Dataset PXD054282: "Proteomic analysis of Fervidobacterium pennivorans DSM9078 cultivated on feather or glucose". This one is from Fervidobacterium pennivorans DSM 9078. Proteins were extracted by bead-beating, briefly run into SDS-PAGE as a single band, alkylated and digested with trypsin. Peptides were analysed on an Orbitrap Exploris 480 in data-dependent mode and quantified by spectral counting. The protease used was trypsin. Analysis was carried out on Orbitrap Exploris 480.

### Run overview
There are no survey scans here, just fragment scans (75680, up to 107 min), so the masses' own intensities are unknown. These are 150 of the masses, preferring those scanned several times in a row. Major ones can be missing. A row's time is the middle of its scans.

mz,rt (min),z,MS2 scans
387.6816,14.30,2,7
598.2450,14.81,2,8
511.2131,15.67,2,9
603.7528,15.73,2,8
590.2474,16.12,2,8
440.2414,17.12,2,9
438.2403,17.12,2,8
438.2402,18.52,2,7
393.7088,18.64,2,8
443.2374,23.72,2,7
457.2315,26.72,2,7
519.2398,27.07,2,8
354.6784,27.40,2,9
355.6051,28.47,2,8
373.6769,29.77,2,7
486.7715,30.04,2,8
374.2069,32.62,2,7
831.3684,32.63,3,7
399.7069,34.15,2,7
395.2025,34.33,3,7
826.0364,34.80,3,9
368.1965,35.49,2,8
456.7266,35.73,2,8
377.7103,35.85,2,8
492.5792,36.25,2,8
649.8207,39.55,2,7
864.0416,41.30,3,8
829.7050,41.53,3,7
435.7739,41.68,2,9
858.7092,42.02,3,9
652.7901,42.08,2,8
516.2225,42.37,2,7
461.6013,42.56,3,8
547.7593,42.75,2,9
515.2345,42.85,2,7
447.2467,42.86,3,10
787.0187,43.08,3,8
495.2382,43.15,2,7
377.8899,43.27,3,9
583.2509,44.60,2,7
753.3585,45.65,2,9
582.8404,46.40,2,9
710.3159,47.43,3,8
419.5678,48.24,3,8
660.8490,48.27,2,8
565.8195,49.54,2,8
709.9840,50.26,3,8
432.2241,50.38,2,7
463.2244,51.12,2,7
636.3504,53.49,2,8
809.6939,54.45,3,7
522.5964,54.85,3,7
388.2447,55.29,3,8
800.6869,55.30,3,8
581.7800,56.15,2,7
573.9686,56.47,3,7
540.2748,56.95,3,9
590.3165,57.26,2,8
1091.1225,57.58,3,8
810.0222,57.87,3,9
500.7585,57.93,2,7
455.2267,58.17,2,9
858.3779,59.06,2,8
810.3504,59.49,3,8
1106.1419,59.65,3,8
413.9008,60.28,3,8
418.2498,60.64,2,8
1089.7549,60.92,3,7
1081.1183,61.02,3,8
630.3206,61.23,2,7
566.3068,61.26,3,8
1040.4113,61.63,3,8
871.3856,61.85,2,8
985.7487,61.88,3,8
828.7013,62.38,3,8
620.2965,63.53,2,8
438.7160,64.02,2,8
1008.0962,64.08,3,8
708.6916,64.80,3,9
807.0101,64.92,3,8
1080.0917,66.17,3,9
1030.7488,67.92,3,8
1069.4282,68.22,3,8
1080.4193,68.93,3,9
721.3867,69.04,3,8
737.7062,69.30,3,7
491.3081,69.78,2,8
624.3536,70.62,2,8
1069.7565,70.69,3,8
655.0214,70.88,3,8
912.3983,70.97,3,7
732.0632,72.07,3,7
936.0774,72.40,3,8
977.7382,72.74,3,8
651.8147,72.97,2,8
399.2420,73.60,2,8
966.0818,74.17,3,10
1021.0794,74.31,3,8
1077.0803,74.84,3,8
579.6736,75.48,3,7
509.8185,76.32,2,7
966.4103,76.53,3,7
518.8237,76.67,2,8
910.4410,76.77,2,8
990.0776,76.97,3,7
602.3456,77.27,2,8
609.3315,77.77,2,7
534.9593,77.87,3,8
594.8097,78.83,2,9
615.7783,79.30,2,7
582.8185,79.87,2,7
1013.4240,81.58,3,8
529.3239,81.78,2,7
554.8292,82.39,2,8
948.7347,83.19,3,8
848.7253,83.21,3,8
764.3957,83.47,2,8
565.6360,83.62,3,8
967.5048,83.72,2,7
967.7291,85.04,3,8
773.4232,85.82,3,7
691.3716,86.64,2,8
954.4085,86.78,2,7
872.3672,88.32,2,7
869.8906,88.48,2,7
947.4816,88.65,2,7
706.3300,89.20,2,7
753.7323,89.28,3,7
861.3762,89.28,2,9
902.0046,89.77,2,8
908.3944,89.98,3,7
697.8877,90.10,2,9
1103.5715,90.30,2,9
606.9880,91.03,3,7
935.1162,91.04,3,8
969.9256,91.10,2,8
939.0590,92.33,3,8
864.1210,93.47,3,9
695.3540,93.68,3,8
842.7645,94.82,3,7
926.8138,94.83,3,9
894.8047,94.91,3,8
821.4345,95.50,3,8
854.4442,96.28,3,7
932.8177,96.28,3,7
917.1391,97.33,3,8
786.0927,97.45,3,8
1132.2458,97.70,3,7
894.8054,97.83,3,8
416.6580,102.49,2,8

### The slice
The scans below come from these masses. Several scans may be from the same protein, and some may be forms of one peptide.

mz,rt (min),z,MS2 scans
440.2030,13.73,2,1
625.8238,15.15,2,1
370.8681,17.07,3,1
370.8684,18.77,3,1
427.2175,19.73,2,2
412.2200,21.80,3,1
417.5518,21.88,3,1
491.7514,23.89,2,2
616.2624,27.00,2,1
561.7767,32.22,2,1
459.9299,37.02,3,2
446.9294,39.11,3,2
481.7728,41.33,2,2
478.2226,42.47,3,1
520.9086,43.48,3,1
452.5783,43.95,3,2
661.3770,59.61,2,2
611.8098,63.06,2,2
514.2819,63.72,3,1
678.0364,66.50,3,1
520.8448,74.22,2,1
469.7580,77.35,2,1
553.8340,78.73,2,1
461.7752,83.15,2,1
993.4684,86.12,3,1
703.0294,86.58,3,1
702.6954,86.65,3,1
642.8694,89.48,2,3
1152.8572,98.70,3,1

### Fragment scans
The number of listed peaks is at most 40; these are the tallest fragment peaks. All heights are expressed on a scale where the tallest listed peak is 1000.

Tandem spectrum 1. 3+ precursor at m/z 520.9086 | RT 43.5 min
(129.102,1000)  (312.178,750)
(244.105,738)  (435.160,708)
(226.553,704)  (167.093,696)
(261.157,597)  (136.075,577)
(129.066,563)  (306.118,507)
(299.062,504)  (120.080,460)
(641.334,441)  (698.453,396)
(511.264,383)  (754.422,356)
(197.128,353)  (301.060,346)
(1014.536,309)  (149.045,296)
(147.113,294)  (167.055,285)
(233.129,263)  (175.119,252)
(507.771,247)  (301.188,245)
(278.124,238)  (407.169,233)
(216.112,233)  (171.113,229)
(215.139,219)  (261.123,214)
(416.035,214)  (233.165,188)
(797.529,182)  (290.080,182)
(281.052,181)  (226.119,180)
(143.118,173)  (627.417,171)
Suggested sequence: GAEC(+57.02)EPYLTIDHR
Estimated probability: 0.99
Other contenders: n/a
Source protein: Ion-translocating oxidoreductase complex subunit C (rnfC, H9U9Z4)
Peak identities: 175.119: y1, 312.178: y2, 641.334: y5, 754.422: y6, 1014.536: y8, 507.771: y8++, 129.066: b2, 136.075: immonium Y

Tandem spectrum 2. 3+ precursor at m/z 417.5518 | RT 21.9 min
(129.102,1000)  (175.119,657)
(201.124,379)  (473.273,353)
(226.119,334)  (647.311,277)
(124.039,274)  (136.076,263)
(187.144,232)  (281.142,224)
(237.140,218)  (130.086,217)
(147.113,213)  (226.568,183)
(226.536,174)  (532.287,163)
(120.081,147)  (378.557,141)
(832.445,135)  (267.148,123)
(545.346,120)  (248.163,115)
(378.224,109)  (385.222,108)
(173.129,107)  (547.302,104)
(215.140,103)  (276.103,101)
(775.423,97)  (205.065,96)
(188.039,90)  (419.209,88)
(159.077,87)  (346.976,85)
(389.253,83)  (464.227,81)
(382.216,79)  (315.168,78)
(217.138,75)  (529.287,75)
Suggested sequence: GM(+15.99)TLTGEGVNKK
Estimated probability: 0.99
Other contenders: n/a
Source protein: Ion-translocating oxidoreductase complex subunit C (rnfC, H9U9Z4)
Peak identities: 147.113: y1, 389.253: y3, 545.346: y5, 832.445: y8, 473.273: y9++, 205.065: b2, 129.102: y1-H2O, 130.086: y1-NH3

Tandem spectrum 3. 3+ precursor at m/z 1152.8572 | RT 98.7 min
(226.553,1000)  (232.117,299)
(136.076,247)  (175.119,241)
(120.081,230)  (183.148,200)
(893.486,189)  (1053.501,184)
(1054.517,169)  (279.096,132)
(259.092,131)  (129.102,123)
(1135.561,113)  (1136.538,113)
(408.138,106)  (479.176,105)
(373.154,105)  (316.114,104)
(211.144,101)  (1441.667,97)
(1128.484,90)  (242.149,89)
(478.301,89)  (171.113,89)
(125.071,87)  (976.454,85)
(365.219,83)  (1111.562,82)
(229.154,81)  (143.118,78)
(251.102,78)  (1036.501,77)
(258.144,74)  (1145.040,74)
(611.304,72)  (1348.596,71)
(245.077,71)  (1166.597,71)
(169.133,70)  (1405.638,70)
Suggested sequence: YDEAVAIGLLDC(+57.02)IEC(+57.02)GSC(+57.02)TYIC(+57.02)PANVEHVK
Estimated probability: 0.60
Other contenders: n/a
Source protein: Ion-translocating oxidoreductase complex subunit C (rnfC, H9U9Z4), if the peptide is right
Peak identities: 893.486: y8, 1053.501: y9, 1166.597: y10, 279.096: b2, 408.138: b3, 479.176: b4, 129.102: y1-H2O, 229.154: y2-NH3, 251.102: a2, 242.149: internal AVA, 316.114: internal DEA, 136.076: immonium Y

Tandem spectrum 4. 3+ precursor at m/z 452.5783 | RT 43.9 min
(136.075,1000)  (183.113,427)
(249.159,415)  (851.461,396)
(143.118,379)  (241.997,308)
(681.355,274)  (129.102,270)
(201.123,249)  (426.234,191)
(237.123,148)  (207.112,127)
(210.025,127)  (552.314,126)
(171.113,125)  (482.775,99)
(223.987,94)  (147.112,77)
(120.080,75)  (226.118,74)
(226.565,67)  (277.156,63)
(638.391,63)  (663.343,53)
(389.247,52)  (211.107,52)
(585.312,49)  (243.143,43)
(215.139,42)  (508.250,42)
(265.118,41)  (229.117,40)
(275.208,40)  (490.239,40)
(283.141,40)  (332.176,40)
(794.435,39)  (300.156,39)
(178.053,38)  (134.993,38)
Suggested sequence: EVYIGIEYNKK
Estimated probability: 0.99
Other contenders: n/a
Source protein: Ion-translocating oxidoreductase complex subunit C (rnfC, H9U9Z4)
Peak identities: 147.112: y1, 275.208: y2, 389.247: y3, 552.314: y4, 681.355: y5, 794.435: y6, 851.461: y7, 426.234: y7++, 482.775: y8++, 229.117: b2, 129.102: y1-H2O, 663.343: y5-H2O, 332.176: y5-H2O++, 211.107: b2-H2O, 201.123: a2, 143.118: internal IG-CO, 171.113: internal IG, 243.143: internal NK, 249.159: internal YI-CO, 277.156: internal YI, 300.156: internal GIE, 136.075: immonium Y

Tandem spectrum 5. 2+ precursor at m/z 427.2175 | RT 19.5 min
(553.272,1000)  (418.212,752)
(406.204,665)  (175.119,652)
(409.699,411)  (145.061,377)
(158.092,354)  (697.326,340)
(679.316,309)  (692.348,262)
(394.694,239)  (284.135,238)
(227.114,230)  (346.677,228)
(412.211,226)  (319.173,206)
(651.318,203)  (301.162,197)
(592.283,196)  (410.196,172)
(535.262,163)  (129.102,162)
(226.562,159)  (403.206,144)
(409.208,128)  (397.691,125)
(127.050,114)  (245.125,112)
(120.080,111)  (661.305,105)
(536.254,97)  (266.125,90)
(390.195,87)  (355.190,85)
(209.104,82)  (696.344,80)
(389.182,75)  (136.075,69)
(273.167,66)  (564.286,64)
Suggested sequence: SGRGFSSR
Estimated probability: 0.40
Other contenders: SRGGFSSR - 0.35
Peak identities for the leading candidate: 175.119: y1, 553.272: y5, 355.190: y6++, 145.061: b2, 301.162: b3, 592.283: b6, 679.316: b7, 158.092: y1-NH3, 245.125: y2-NH3, 535.262: y5-H2O, 692.348: y6-NH3, 346.677: y6-NH3++, 127.050: b2-H2O, 284.135: b3-NH3, 661.305: b7-H2O, 273.167: a3, 564.286: a6, 651.318: a7, 418.212: p-H2O++, 120.080: immonium F

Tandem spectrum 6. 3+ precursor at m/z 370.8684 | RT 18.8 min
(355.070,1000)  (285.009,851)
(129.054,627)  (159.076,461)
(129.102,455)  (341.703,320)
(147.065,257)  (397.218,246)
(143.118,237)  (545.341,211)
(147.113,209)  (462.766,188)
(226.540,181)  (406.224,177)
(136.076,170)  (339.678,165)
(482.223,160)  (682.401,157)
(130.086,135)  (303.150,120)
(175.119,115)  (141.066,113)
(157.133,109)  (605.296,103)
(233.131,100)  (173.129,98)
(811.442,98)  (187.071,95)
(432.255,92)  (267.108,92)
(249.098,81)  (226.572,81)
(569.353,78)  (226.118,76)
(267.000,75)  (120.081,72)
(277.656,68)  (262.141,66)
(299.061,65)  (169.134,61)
Suggested sequence: DAIEHLERK
Estimated probability: 0.99
Other contenders: n/a
Source protein: Ion-translocating oxidoreductase complex subunit C (rnfC, H9U9Z4)
Peak identities: 147.113: y1, 432.255: y3, 545.341: y4, 682.401: y5, 341.703: y5++, 811.442: y6, 406.224: y6++, 462.766: y7++, 187.071: b2, 129.102: y1-H2O, 130.086: y1-NH3, 397.218: y6-H2O++, 159.076: a2

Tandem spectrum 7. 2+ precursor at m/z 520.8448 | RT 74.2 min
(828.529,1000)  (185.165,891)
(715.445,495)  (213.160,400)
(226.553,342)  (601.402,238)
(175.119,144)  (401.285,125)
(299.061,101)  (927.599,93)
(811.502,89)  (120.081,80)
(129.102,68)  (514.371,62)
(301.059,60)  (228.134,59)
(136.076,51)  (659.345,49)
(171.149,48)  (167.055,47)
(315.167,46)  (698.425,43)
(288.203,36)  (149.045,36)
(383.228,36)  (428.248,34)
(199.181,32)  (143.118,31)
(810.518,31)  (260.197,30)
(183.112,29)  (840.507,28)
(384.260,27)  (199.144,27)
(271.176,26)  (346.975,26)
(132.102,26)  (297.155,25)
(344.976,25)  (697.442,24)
Suggested sequence: LVLNSIIIR
Estimated probability: 0.99
Other contenders: n/a
Source protein: UDP-N-acetylglucosamine--N-acetylmuramyl-(pentapeptide) pyrophosphoryl-undecaprenol N-acetylglucosamine transferase (murG, H9UEK2)
Peak identities: 175.119: y1, 288.203: y2, 401.285: y3, 514.371: y4, 601.402: y5, 715.445: y6, 828.529: y7, 927.599: y8, 213.160: b2, 271.176: y2-NH3, 384.260: y3-NH3, 697.442: y6-H2O, 698.425: y6-NH3, 810.518: y7-H2O, 811.502: y7-NH3, 185.165: a2, 228.134: internal LN, 297.155: internal LNS-H2O, 315.167: internal LNS, 428.248: internal LNSI

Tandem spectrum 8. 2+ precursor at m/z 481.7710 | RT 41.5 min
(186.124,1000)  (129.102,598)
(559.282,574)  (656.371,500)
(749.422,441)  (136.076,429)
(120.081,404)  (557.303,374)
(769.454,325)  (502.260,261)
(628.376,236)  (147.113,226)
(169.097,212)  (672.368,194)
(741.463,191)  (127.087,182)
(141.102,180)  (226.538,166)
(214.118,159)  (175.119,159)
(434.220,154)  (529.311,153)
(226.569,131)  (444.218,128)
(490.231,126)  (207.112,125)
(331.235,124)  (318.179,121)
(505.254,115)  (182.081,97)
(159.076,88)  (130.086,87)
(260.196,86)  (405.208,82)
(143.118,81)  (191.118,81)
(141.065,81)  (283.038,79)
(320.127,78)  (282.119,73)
Suggested sequence: NVSTMVAIK
Estimated probability: 0.99
Other contenders: n/a
Source protein: Ion-translocating oxidoreductase complex subunit C (rnfC, H9U9Z4)
Peak identities: 147.113: y1, 260.196: y2, 331.235: y3, 749.422: y7, 214.118: b2, 129.102: y1-H2O, 130.086: y1-NH3, 186.124: a2, 320.127: internal STM

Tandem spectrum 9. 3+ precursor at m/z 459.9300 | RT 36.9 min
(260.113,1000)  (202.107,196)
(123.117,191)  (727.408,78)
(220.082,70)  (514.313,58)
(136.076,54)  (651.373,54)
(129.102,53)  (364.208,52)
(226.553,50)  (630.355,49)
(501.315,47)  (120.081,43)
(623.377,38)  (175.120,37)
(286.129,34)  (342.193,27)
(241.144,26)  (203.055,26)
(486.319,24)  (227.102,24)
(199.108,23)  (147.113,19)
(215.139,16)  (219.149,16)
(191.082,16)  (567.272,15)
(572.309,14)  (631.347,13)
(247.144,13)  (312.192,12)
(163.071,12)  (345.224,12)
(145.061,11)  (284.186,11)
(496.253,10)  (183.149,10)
Suggested sequence: RPIFHPENVLR
Estimated probability: 0.99
Other contenders: n/a
Source protein: UDP-N-acetylglucosamine--N-acetylmuramyl-(pentapeptide) pyrophosphoryl-undecaprenol N-acetylglucosamine transferase (murG, H9UEK2)
Peak identities: 175.120: y1, 501.315: y4, 630.355: y5, 727.408: y6, 364.208: y6++, 514.313: b4, 651.373: b5, 496.253: b8++, 486.319: a4, 623.377: a5, 120.081: immonium F

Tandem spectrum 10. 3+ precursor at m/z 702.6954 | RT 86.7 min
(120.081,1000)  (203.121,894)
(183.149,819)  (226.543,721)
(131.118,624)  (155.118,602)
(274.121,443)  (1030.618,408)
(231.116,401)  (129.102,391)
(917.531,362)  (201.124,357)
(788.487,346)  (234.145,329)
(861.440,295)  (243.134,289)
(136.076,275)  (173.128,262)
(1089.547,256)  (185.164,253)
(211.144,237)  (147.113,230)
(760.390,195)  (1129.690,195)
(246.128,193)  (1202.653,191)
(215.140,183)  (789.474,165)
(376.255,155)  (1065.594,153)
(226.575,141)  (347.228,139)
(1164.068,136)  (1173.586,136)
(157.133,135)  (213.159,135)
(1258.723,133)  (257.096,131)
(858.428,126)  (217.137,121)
Suggested sequence: VMLEMDEEVLEGIEITKK
Estimated probability: 0.90
Other contenders: n/a
Source protein: Ion-translocating oxidoreductase complex subunit C (rnfC, H9U9Z4)
Peak identities: 147.113: y1, 376.255: y3, 788.487: y7, 917.531: y8, 1030.618: y9, 1129.690: y10, 1258.723: y11, 231.116: b2, 129.102: y1-H2O, 203.121: a2

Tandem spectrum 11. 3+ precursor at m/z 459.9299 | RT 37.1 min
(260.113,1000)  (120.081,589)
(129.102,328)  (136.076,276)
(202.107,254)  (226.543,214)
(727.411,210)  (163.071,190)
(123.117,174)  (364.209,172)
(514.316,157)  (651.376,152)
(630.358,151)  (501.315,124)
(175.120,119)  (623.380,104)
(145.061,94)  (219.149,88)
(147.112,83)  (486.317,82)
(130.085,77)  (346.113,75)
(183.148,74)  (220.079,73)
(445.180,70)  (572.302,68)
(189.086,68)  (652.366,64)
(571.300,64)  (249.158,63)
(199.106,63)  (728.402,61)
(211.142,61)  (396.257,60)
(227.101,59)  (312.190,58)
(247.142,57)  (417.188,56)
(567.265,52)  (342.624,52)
Same precursor as scan 9 and at about the same time. The peaks in common include that scan's b4, b5, y1, y4, y5, y6 and y6++.
Suggested sequence: RPIFHPENVLR
Estimated probability: 0.99
Other contenders: n/a
Source protein: UDP-N-acetylglucosamine--N-acetylmuramyl-(pentapeptide) pyrophosphoryl-undecaprenol N-acetylglucosamine transferase (murG, H9UEK2)
Peak identities: 175.120: y1, 501.315: y4, 630.358: y5, 727.411: y6, 364.209: y6++, 514.316: b4, 651.376: b5, 486.317: a4, 623.380: a5, 120.081: immonium F

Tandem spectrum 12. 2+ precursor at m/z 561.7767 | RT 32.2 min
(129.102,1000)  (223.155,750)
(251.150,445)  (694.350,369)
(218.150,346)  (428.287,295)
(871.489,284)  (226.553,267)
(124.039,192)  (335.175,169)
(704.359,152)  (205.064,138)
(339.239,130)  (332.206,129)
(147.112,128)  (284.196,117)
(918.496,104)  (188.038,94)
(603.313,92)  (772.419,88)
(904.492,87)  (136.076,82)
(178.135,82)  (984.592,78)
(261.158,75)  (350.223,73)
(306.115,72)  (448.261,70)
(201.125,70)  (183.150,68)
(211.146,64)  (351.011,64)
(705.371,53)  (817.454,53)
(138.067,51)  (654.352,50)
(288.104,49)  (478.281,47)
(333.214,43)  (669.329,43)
Against scan 2, this peptide measures about 128.09 Da lighter. The peaks in common include that scan's b2 and y1. Shifted by that mass: that scan's y3 to 261.158 (y2 here), y8 to 704.359 (y7 here).
Suggested sequence: GM(+15.99)TLTGEGVNK
Estimated probability: 0.90
Other contenders: n/a
Source protein: Ion-translocating oxidoreductase complex subunit C (rnfC, H9U9Z4)
Peak identities: 147.112: y1, 261.158: y2, 603.313: y6, 704.359: y7, 817.454: y8, 918.496: y9, 205.064: b2, 306.115: b3, 129.102: y1-H2O, 288.104: b3-H2O

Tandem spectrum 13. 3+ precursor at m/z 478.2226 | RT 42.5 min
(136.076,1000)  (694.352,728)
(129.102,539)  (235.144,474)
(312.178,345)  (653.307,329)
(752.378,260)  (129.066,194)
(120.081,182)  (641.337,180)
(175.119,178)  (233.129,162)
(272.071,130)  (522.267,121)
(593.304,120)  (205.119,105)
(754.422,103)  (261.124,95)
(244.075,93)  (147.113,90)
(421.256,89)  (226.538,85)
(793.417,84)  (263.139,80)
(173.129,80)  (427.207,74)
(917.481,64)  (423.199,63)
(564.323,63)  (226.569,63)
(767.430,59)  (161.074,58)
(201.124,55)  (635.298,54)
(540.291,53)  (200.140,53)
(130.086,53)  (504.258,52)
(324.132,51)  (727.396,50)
Against scan 1, this peptide measures about 128.06 Da lighter. Shared peaks include scan 1's y1, y2, y5 and y6.
Suggested sequence: EC(+57.02)EPYLTIDHR
Estimated probability: 0.99
Other contenders: n/a
Source protein: Ion-translocating oxidoreductase complex subunit C (rnfC, H9U9Z4)
Peak identities: 175.119: y1, 312.178: y2, 427.207: y3, 540.291: y4, 641.337: y5, 754.422: y6, 917.481: y7, 272.071: b2-H2O, 136.076: immonium Y

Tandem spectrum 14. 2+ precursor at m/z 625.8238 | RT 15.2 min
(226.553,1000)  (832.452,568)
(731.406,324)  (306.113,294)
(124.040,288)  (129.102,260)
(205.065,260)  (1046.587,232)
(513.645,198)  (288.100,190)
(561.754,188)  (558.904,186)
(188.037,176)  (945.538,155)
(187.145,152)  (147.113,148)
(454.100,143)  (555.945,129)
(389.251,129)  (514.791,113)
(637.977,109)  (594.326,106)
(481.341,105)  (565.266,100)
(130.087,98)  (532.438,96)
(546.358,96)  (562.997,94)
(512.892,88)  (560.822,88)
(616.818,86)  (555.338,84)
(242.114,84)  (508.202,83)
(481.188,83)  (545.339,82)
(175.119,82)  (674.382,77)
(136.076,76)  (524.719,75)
The same neutral mass as scan 2, at another charge, but 7 min earlier. Shared peaks include that scan's b2, y1, y3, y5 and y8.
Suggested sequence: GM(+15.99)TLTGEGVNKK
Estimated probability: 0.99
Other contenders: n/a
Source protein: Ion-translocating oxidoreductase complex subunit C (rnfC, H9U9Z4)
Peak identities: 147.113: y1, 389.251: y3, 545.339: y5, 674.382: y6, 731.406: y7, 832.452: y8, 945.538: y9, 1046.587: y10, 205.065: b2, 306.113: b3, 129.102: y1-H2O, 130.087: y1-NH3, 514.791: y10-H2O++, 242.114: b3-CH4SO, 288.100: b3-H2O, 616.818: p-H2O++

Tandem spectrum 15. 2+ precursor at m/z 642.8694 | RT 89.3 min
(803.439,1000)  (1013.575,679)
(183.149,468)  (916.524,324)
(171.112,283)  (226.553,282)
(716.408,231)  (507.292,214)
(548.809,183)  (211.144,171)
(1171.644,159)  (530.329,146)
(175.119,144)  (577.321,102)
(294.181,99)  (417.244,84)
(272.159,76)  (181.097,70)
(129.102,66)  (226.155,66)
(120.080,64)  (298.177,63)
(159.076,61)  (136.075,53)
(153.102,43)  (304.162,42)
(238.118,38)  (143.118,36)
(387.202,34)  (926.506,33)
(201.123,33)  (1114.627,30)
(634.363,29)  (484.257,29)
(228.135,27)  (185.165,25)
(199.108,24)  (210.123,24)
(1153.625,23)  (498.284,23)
Suggested sequence: IGTPISWIIER
Estimated probability: 0.99
Other contenders: n/a
Source protein: Ion-translocating oxidoreductase complex subunit C (rnfC, H9U9Z4)
Peak identities: 175.119: y1, 304.162: y2, 417.244: y3, 530.329: y4, 716.408: y5, 803.439: y6, 916.524: y7, 1013.575: y8, 507.292: y8++, 1114.627: y9, 1171.644: y10, 171.112: b2, 272.159: b3, 498.284: y8-H2O++, 548.809: y9-H2O++, 1153.625: y10-H2O, 577.321: y10-H2O++, 153.102: b2-H2O, 143.118: a2, 159.076: internal GT, 181.097: internal TP-H2O, 183.149: internal PI-CO, 199.108: internal TP, 201.123: internal IS, 211.144: internal PI, 298.177: internal PIS, 387.202: internal ISW, 484.257: internal PISW

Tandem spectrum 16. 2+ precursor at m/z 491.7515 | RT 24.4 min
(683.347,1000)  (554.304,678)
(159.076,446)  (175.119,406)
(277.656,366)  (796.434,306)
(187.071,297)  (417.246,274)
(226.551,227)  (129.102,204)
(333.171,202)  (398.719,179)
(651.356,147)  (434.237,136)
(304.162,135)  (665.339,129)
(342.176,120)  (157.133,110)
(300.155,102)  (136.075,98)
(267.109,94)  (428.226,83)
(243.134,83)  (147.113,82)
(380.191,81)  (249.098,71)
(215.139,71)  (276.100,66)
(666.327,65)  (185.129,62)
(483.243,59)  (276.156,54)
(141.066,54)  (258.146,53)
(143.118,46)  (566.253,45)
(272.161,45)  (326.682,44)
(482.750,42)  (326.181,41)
Relative to scan 6, the neutral mass is about 128.09 Da lighter. Shared peaks include that scan's b2. Moved by the same mass, divided by the ion's charge: scan 6's y3 to 304.162 (y2 here), y4 to 417.246 (y3 here), y5 to 554.304 (y4 here), y5++ to 277.656 (y4++ here), y6 to 683.347 (y5 here).
Suggested sequence: DAIEHLER
Estimated probability: 0.99
Other contenders: n/a
Source protein: Ion-translocating oxidoreductase complex subunit C (rnfC, H9U9Z4)
Peak identities: 175.119: y1, 304.162: y2, 417.246: y3, 554.304: y4, 277.656: y4++, 683.347: y5, 342.176: y5++, 796.434: y6, 398.719: y6++, 434.237: y7++, 187.071: b2, 300.155: b3, 566.253: b5, 665.339: y5-H2O, 666.327: y5-NH3, 333.171: y5-H2O++, 159.076: a2, 272.161: a3, 482.750: p-H2O++, 157.133: internal AI-CO, 185.129: internal AI, 215.139: internal IE-CO, 243.134: internal IE, 249.098: internal EH-H2O, 267.109: internal EH, 380.191: internal IEH

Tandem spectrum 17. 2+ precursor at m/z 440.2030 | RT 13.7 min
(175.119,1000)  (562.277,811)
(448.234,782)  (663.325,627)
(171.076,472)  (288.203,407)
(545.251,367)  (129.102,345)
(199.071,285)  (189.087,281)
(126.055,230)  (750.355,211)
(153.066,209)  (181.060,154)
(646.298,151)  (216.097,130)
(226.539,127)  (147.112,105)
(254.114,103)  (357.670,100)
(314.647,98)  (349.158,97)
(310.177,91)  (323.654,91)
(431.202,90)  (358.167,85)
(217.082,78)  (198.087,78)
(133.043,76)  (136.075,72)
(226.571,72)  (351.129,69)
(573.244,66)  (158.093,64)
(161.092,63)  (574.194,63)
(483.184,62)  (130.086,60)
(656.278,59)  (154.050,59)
Suggested sequence: ESTNC(+57.02)IR
Estimated probability: 0.99
Other contenders: n/a
Source protein: Ion-translocating oxidoreductase complex subunit C (rnfC, H9U9Z4)
Peak identities: 175.119: y1, 288.203: y2, 448.234: y3, 562.277: y4, 663.325: y5, 750.355: y6, 217.082: b2, 158.093: y1-NH3, 545.251: y4-NH3, 646.298: y5-NH3, 323.654: y5-NH3++, 199.071: b2-H2O, 574.194: b5-H2O, 189.087: a2, 431.202: p-H2O++, 198.087: internal TN-H2O, 216.097: internal TN, 133.043: immonium C(cam)

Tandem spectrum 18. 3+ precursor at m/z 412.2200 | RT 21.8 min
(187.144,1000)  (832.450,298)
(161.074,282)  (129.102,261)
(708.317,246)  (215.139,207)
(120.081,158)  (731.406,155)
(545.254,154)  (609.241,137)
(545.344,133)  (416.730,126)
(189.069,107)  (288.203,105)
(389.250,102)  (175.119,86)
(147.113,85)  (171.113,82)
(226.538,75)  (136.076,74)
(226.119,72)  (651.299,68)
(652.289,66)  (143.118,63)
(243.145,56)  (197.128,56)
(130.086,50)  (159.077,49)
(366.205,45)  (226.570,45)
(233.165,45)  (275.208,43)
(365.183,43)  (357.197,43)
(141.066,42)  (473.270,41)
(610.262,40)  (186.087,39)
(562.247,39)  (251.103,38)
Against scan 14, the neutral mass is about 15.99 Da lighter. The peaks in common include that scan's y1, y3, y5, y7 and y8. Moved by the same mass: that scan's b2 to 189.069.
Suggested sequence: GMTLTGEGVNKK
Estimated probability: 0.99
Other contenders: n/a
Source protein: Ion-translocating oxidoreductase complex subunit C (rnfC, H9U9Z4)
Peak identities: 147.113: y1, 275.208: y2, 389.250: y3, 545.344: y5, 731.406: y7, 366.205: y7++, 832.450: y8, 416.730: y8++, 473.270: y9++, 189.069: b2, 129.102: y1-H2O, 130.086: y1-NH3, 357.197: y7-H2O++, 161.074: a2

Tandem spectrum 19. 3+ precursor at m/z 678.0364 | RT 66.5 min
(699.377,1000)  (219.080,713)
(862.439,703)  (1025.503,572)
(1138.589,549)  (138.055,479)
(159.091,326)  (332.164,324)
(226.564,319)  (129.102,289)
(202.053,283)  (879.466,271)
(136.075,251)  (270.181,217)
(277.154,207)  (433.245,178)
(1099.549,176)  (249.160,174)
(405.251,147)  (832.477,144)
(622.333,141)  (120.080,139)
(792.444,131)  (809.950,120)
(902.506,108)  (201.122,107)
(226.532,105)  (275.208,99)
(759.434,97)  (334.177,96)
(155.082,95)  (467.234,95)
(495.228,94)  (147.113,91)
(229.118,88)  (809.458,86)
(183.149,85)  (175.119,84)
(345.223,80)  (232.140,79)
Suggested sequence: LDWTTASKEELIEQIKK
Estimated probability: 0.90
Other contenders: n/a
Source protein: Ion-translocating oxidoreductase complex subunit C (rnfC, H9U9Z4)
Peak identities: 147.113: y1, 275.208: y2, 809.458: y14++, 902.506: y15++, 229.118: b2, 129.102: y1-H2O, 201.122: a2, 159.091: immonium W
Likely interfering peptide: AM(+15.99)LYYPQELGR [z=2] - 175.119: y1, 219.080: b2, 232.140: y2, 332.164: b3, 345.223: y3, 495.228: b4, 699.377: y6, 862.439: y7, 1025.503: y8, 1138.589: y9

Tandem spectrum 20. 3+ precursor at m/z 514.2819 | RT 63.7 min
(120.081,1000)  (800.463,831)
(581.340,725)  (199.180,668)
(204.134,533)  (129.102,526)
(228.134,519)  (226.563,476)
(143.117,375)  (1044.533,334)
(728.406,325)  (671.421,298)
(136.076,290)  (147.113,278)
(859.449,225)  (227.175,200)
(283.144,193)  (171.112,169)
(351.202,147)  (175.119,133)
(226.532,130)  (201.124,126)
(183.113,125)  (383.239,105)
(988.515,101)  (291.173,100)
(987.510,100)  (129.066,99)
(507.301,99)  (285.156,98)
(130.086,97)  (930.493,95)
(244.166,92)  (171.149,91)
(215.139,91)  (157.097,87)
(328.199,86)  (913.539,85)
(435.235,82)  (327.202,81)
Suggested sequence: AGVVGLGGAMFPTHVK
Estimated probability: 0.99
Other contenders: n/a
Source protein: Ion-translocating oxidoreductase complex subunit C (rnfC, H9U9Z4)
Peak identities: 147.113: y1, 383.239: y3, 581.340: y5, 291.173: y5++, 728.406: y6, 859.449: y7, 930.493: y8, 987.510: y9, 1044.533: y10, 129.066: b2, 228.134: b3, 327.202: b4, 129.102: y1-H2O, 130.086: y1-NH3, 285.156: internal GLGG, 435.235: internal PTHV, 120.081: immonium F, 988.515: y9 isotope

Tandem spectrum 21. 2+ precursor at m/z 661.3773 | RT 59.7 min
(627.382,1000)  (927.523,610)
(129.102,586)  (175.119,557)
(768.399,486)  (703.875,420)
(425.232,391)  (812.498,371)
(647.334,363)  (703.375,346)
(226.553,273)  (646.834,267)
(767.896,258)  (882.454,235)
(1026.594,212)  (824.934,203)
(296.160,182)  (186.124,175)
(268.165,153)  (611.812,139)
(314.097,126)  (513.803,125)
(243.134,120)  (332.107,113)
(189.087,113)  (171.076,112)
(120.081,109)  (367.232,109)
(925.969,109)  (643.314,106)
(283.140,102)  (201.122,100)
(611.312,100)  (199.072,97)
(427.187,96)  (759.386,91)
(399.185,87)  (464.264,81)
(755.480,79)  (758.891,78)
Suggested sequence: (-17.03)-QAIVDGKPLIER
Estimated probability: 0.99
Other contenders: n/a
Source protein: Ion-translocating oxidoreductase complex subunit C (rnfC, H9U9Z4)
Peak identities: 175.119: y1, 627.382: y5, 755.480: y6, 812.498: y7, 927.523: y8, 464.264: y8++, 1026.594: y9, 513.803: y9++, 296.160: b3, 268.165: a3

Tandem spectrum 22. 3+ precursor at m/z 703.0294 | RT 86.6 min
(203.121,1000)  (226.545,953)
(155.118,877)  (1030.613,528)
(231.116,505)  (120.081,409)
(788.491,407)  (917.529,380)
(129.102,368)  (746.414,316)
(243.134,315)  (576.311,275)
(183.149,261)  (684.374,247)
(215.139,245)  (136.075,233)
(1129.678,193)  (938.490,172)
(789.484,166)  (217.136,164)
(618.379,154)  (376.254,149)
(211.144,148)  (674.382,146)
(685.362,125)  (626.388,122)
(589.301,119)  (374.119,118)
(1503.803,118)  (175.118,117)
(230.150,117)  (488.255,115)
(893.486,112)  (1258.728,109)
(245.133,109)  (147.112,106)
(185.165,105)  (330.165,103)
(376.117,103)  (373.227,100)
Suggested sequence: VMLEMDEEVLEGIEITKK as its M+1 isotope
Estimated probability: 0.99
Other contenders: n/a
Source protein: Ion-translocating oxidoreductase complex subunit C (rnfC, H9U9Z4)
Peak identities: 147.112: y1, 376.254: y3, 618.379: y5, 788.491: y7, 917.529: y8, 1030.613: y9, 1129.678: y10, 1258.728: y11, 938.490: y16++, 231.116: b2, 129.102: y1-H2O, 203.121: a2, 374.119: internal DEE, 376.117: internal EMD

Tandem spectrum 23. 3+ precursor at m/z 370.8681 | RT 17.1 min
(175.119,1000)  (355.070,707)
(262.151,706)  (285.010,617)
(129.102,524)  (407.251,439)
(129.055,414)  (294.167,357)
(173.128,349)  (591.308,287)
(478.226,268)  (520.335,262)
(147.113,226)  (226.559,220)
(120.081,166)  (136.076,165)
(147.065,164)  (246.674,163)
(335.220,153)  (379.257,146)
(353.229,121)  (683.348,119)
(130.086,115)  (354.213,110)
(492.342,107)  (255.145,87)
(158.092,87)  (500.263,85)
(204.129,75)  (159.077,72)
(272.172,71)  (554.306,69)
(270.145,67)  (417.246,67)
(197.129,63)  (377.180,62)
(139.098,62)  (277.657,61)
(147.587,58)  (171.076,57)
Against scan 16, this peptide measures about 128.09 Da heavier. The peaks in common include that scan's y1, y3, y4, y4++ and y5.
Suggested sequence: KDAIEHLER
Estimated probability: 0.99
Other contenders: n/a
Source protein: Ion-translocating oxidoreductase complex subunit C (rnfC, H9U9Z4)
Peak identities: 175.119: y1, 417.246: y3, 554.306: y4, 277.657: y4++, 683.348: y5, 158.092: y1-NH3, 270.145: b5-H2O++
Likely interfering peptide: RHIIITDSR [z=3] - 262.151: y2, 294.167: b2, 377.180: y3, 407.251: b3, 478.226: y4, 520.335: b4, 591.308: y5

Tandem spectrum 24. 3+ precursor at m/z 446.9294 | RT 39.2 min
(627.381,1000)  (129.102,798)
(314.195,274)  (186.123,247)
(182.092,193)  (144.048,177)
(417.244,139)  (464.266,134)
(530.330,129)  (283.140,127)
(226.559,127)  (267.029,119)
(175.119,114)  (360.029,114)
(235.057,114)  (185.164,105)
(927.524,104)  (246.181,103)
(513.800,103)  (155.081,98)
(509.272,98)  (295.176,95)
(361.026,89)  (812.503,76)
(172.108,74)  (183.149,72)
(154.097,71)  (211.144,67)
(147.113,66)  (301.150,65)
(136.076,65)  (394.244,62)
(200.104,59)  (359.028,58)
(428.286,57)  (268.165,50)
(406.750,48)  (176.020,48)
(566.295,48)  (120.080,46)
Compared with scan 21, the neutral mass is about 17.03 Da heavier. The peaks in common include scan 21's y1, y5, y7, y8, y8++ and y9++.
Suggested sequence: QAIVDGKPLIER
Estimated probability: 0.99
Other contenders: n/a
Source protein: Ion-translocating oxidoreductase complex subunit C (rnfC, H9U9Z4)
Peak identities: 175.119: y1, 417.244: y3, 530.330: y4, 627.381: y5, 314.195: y5++, 812.503: y7, 406.750: y7++, 927.524: y8, 464.266: y8++, 513.800: y9++, 200.104: b2, 182.092: b2-H2O, 295.176: b3-H2O, 394.244: b4-H2O, 509.272: b5-H2O, 566.295: b6-H2O, 172.108: a2, 183.149: internal PL-CO, 186.123: internal GK, 211.144: internal PL, 301.150: internal DGK

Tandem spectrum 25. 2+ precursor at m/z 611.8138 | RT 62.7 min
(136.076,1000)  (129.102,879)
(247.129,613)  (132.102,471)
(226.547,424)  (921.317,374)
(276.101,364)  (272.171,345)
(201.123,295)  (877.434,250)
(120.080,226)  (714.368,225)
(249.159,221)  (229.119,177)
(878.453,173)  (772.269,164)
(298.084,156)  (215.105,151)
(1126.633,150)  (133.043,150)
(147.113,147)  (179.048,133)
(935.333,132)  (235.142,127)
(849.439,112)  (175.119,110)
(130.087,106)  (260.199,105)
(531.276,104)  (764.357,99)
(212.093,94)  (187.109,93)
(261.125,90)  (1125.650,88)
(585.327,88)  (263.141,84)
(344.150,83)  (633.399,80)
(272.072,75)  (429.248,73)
Suggested sequence: IKEDVEYVDL
Estimated probability: 0.98
Other contenders: n/a
Source protein: Adenine specific DNA methylase Mod (Ferpe_0568, H9UB09)
Peak identities: 132.102: y1, 247.129: y2, 585.327: b5, 714.368: b6, 877.434: b7, 229.119: y2-H2O, 849.439: a7, 136.076: immonium Y

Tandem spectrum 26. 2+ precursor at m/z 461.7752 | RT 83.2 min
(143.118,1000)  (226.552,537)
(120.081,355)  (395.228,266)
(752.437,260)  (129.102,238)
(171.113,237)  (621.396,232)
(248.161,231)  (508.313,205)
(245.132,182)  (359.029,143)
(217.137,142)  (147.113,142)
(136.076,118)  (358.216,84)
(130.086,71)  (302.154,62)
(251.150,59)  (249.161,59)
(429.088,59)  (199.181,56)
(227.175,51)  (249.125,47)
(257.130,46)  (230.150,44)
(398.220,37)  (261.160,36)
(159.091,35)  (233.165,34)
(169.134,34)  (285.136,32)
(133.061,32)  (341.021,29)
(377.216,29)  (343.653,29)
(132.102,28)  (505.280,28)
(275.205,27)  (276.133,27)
Suggested sequence: GLMLLFTK
Estimated probability: 0.90
Other contenders: n/a
Peak identities: 147.113: y1, 248.161: y2, 395.228: y3, 508.313: y4, 621.396: y5, 752.437: y6, 171.113: b2, 302.154: b3, 129.102: y1-H2O, 130.086: y1-NH3, 230.150: y2-H2O, 377.216: y3-H2O, 143.118: a2, 199.181: internal LL-CO, 217.137: internal LM-CO, 227.175: internal LL, 233.165: internal LF-CO, 245.132: internal LM, 249.125: internal FT, 261.160: internal LF, 358.216: internal LML, 120.081: immonium F

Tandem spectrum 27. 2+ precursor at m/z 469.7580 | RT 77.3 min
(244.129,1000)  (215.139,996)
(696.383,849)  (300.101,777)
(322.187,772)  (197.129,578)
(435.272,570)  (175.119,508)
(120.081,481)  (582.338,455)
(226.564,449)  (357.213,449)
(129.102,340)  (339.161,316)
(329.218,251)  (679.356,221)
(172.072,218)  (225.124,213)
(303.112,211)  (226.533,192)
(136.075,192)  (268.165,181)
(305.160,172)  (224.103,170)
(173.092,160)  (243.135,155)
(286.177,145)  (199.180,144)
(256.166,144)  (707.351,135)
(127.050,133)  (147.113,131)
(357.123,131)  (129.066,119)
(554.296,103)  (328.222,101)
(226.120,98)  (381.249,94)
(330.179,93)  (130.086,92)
Suggested sequence: ELNFIFR
Estimated probability: 0.99
Other contenders: n/a
Source protein: Adenine specific DNA methylase Mod (Ferpe_0568, H9UB09)
Peak identities: 175.119: y1, 322.187: y2, 435.272: y3, 582.338: y4, 696.383: y5, 243.135: b2, 305.160: y2-NH3, 679.356: y5-NH3, 225.124: b2-H2O, 215.139: a2, 120.081: immonium F

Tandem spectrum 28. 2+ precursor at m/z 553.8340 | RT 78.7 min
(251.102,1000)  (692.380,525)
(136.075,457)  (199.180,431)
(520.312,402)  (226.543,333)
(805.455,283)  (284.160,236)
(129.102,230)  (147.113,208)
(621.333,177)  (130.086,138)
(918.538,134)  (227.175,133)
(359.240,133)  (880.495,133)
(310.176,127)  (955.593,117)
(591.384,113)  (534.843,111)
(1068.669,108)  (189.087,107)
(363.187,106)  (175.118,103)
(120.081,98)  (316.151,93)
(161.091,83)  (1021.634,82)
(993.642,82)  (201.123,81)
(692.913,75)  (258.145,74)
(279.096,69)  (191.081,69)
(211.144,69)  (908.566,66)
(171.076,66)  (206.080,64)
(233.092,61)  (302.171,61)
Suggested sequence: ILNFVPIYK
Estimated probability: 0.99
Other contenders: n/a
Source protein: ABC-2 type transporter (Ferpe_1817, H9UEC5)
Peak identities: 147.113: y1, 310.176: y2, 520.312: y4, 880.495: y7, 227.175: b2, 129.102: y1-H2O, 130.086: y1-NH3, 199.180: a2, 120.081: immonium F, 136.075: immonium Y
Likely interfering peptide: STLLAFDIAR [z=2] - 175.118: y1, 189.087: b2, 302.171: b3, 359.240: y3, 621.333: y5, 805.455: y7, 918.538: y8

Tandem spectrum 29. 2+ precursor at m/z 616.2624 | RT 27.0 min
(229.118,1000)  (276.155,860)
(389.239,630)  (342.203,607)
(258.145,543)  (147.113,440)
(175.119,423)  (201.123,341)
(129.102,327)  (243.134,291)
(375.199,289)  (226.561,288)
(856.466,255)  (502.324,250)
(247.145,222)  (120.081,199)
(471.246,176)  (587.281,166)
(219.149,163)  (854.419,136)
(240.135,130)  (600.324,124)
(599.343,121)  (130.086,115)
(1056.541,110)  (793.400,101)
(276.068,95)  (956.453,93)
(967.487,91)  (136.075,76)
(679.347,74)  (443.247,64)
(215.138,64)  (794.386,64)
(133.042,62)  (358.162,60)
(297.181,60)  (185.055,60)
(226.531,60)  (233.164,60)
Suggested sequence: C(+57.02)DYNGNAYVR
Estimated probability: 0.90
Other contenders: n/a
Source protein: Adenine specific DNA methylase Mod (Ferpe_0568, H9UB09)
Peak identities: 175.119: y1, 679.347: y6, 793.400: y7, 956.453: y8, 276.068: b2, 133.042: a1, 136.075: immonium Y

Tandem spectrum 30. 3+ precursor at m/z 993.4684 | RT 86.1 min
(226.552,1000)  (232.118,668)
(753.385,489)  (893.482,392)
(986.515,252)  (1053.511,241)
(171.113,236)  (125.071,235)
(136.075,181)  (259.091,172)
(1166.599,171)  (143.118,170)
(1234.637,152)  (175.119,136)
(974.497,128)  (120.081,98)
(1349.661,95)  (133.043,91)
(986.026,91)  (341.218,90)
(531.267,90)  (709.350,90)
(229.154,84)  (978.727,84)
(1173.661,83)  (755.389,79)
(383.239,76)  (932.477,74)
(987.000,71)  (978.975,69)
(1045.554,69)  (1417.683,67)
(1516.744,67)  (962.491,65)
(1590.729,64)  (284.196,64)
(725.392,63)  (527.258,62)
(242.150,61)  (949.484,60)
Suggested sequence: VAIGLLDC(+57.02)IEC(+57.02)GSC(+57.02)TYIC(+57.02)PANVEHVK
Estimated probability: 0.90
Other contenders: n/a
Source protein: Ion-translocating oxidoreductase complex subunit C (rnfC, H9U9Z4)
Peak identities: 383.239: y3, 725.392: y6, 893.482: y8, 1053.511: y9, 527.258: y9++, 1166.599: y10, 1590.729: y13, 171.113: b2, 284.196: b3, 341.218: b4, 229.154: y2-NH3, 143.118: a2, 242.150: internal AIG, 133.043: immonium C(cam), 136.075: immonium Y

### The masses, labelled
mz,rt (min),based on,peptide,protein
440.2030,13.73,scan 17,ESTNC(+57.02)IR,rnfC
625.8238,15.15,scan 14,GM(+15.99)TLTGEGVNKK,rnfC
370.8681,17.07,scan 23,KDAIEHLER,rnfC
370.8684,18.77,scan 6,DAIEHLERK,rnfC
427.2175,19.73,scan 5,SGRGFSSR (only a guess),-
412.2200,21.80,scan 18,GMTLTGEGVNKK,rnfC
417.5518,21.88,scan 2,GM(+15.99)TLTGEGVNKK,rnfC
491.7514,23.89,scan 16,DAIEHLER,rnfC
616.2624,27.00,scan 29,C(+57.02)DYNGNAYVR,Adenine specific DNA methylase Mod (H9UB09)
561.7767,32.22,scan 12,GM(+15.99)TLTGEGVNK,rnfC
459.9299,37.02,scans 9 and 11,RPIFHPENVLR,murG
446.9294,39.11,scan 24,QAIVDGKPLIER,rnfC
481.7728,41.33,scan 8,NVSTMVAIK,rnfC
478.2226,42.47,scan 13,EC(+57.02)EPYLTIDHR,rnfC
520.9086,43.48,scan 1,GAEC(+57.02)EPYLTIDHR,rnfC
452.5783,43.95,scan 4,EVYIGIEYNKK,rnfC
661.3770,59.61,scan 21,(-17.03)-QAIVDGKPLIER,rnfC
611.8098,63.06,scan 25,IKEDVEYVDL,Adenine specific DNA methylase Mod (H9UB09)
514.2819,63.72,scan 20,AGVVGLGGAMFPTHVK,rnfC
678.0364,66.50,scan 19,LDWTTASKEELIEQIKK,rnfC
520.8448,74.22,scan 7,LVLNSIIIR,murG
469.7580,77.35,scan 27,ELNFIFR,Adenine specific DNA methylase Mod (H9UB09)
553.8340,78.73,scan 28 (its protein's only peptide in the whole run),ILNFVPIYK,ABC-2 type transporter (H9UEC5) (rests on one peptide)
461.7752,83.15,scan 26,GLMLLFTK,-
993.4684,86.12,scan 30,VAIGLLDC(+57.02)IEC(+57.02)GSC(+57.02)TYIC(+57.02)PANVEHVK,rnfC
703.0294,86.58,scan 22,VMLEMDEEVLEGIEITKK as its M+1 isotope,rnfC
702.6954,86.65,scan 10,VMLEMDEEVLEGIEITKK,rnfC
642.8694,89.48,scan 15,IGTPISWIIER,rnfC
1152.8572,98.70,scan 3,YDEAVAIGLLDC(+57.02)IEC(+57.02)GSC(+57.02)TYIC(+57.02)PANVEHVK (uncertain),"rnfC, if the peptide is right"

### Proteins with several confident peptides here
- Scans 1, 2, 4, 6, 8, 10, 12, 13, 14, 15, 16, 17, 18, 19, 20, 21, 22, 23, 24 and 30: 16 peptides of Ion-translocating oxidoreductase complex subunit C (rnfC, H9U9Z4). These scans cover residues 113-145, 159-189, 195-214, 260-292, 299-309, 357-363 and 393-418 of its 435 residues. Scan 3 may belong here too.
- Scans 7, 9 and 11: 2 peptides of UDP-N-acetylglucosamine--N-acetylmuramyl-(pentapeptide) pyrophosphoryl-undecaprenol N-acetylglucosamine transferase (murG, H9UEK2). These scans cover residues 76-86 and 90-98 of its 351 residues.
- Scans 25, 27 and 29: 3 peptides of Adenine specific DNA methylase Mod (Ferpe_0568, H9UB09). These scans cover residues 160-166, 481-490 and 599-608 of its 849 residues.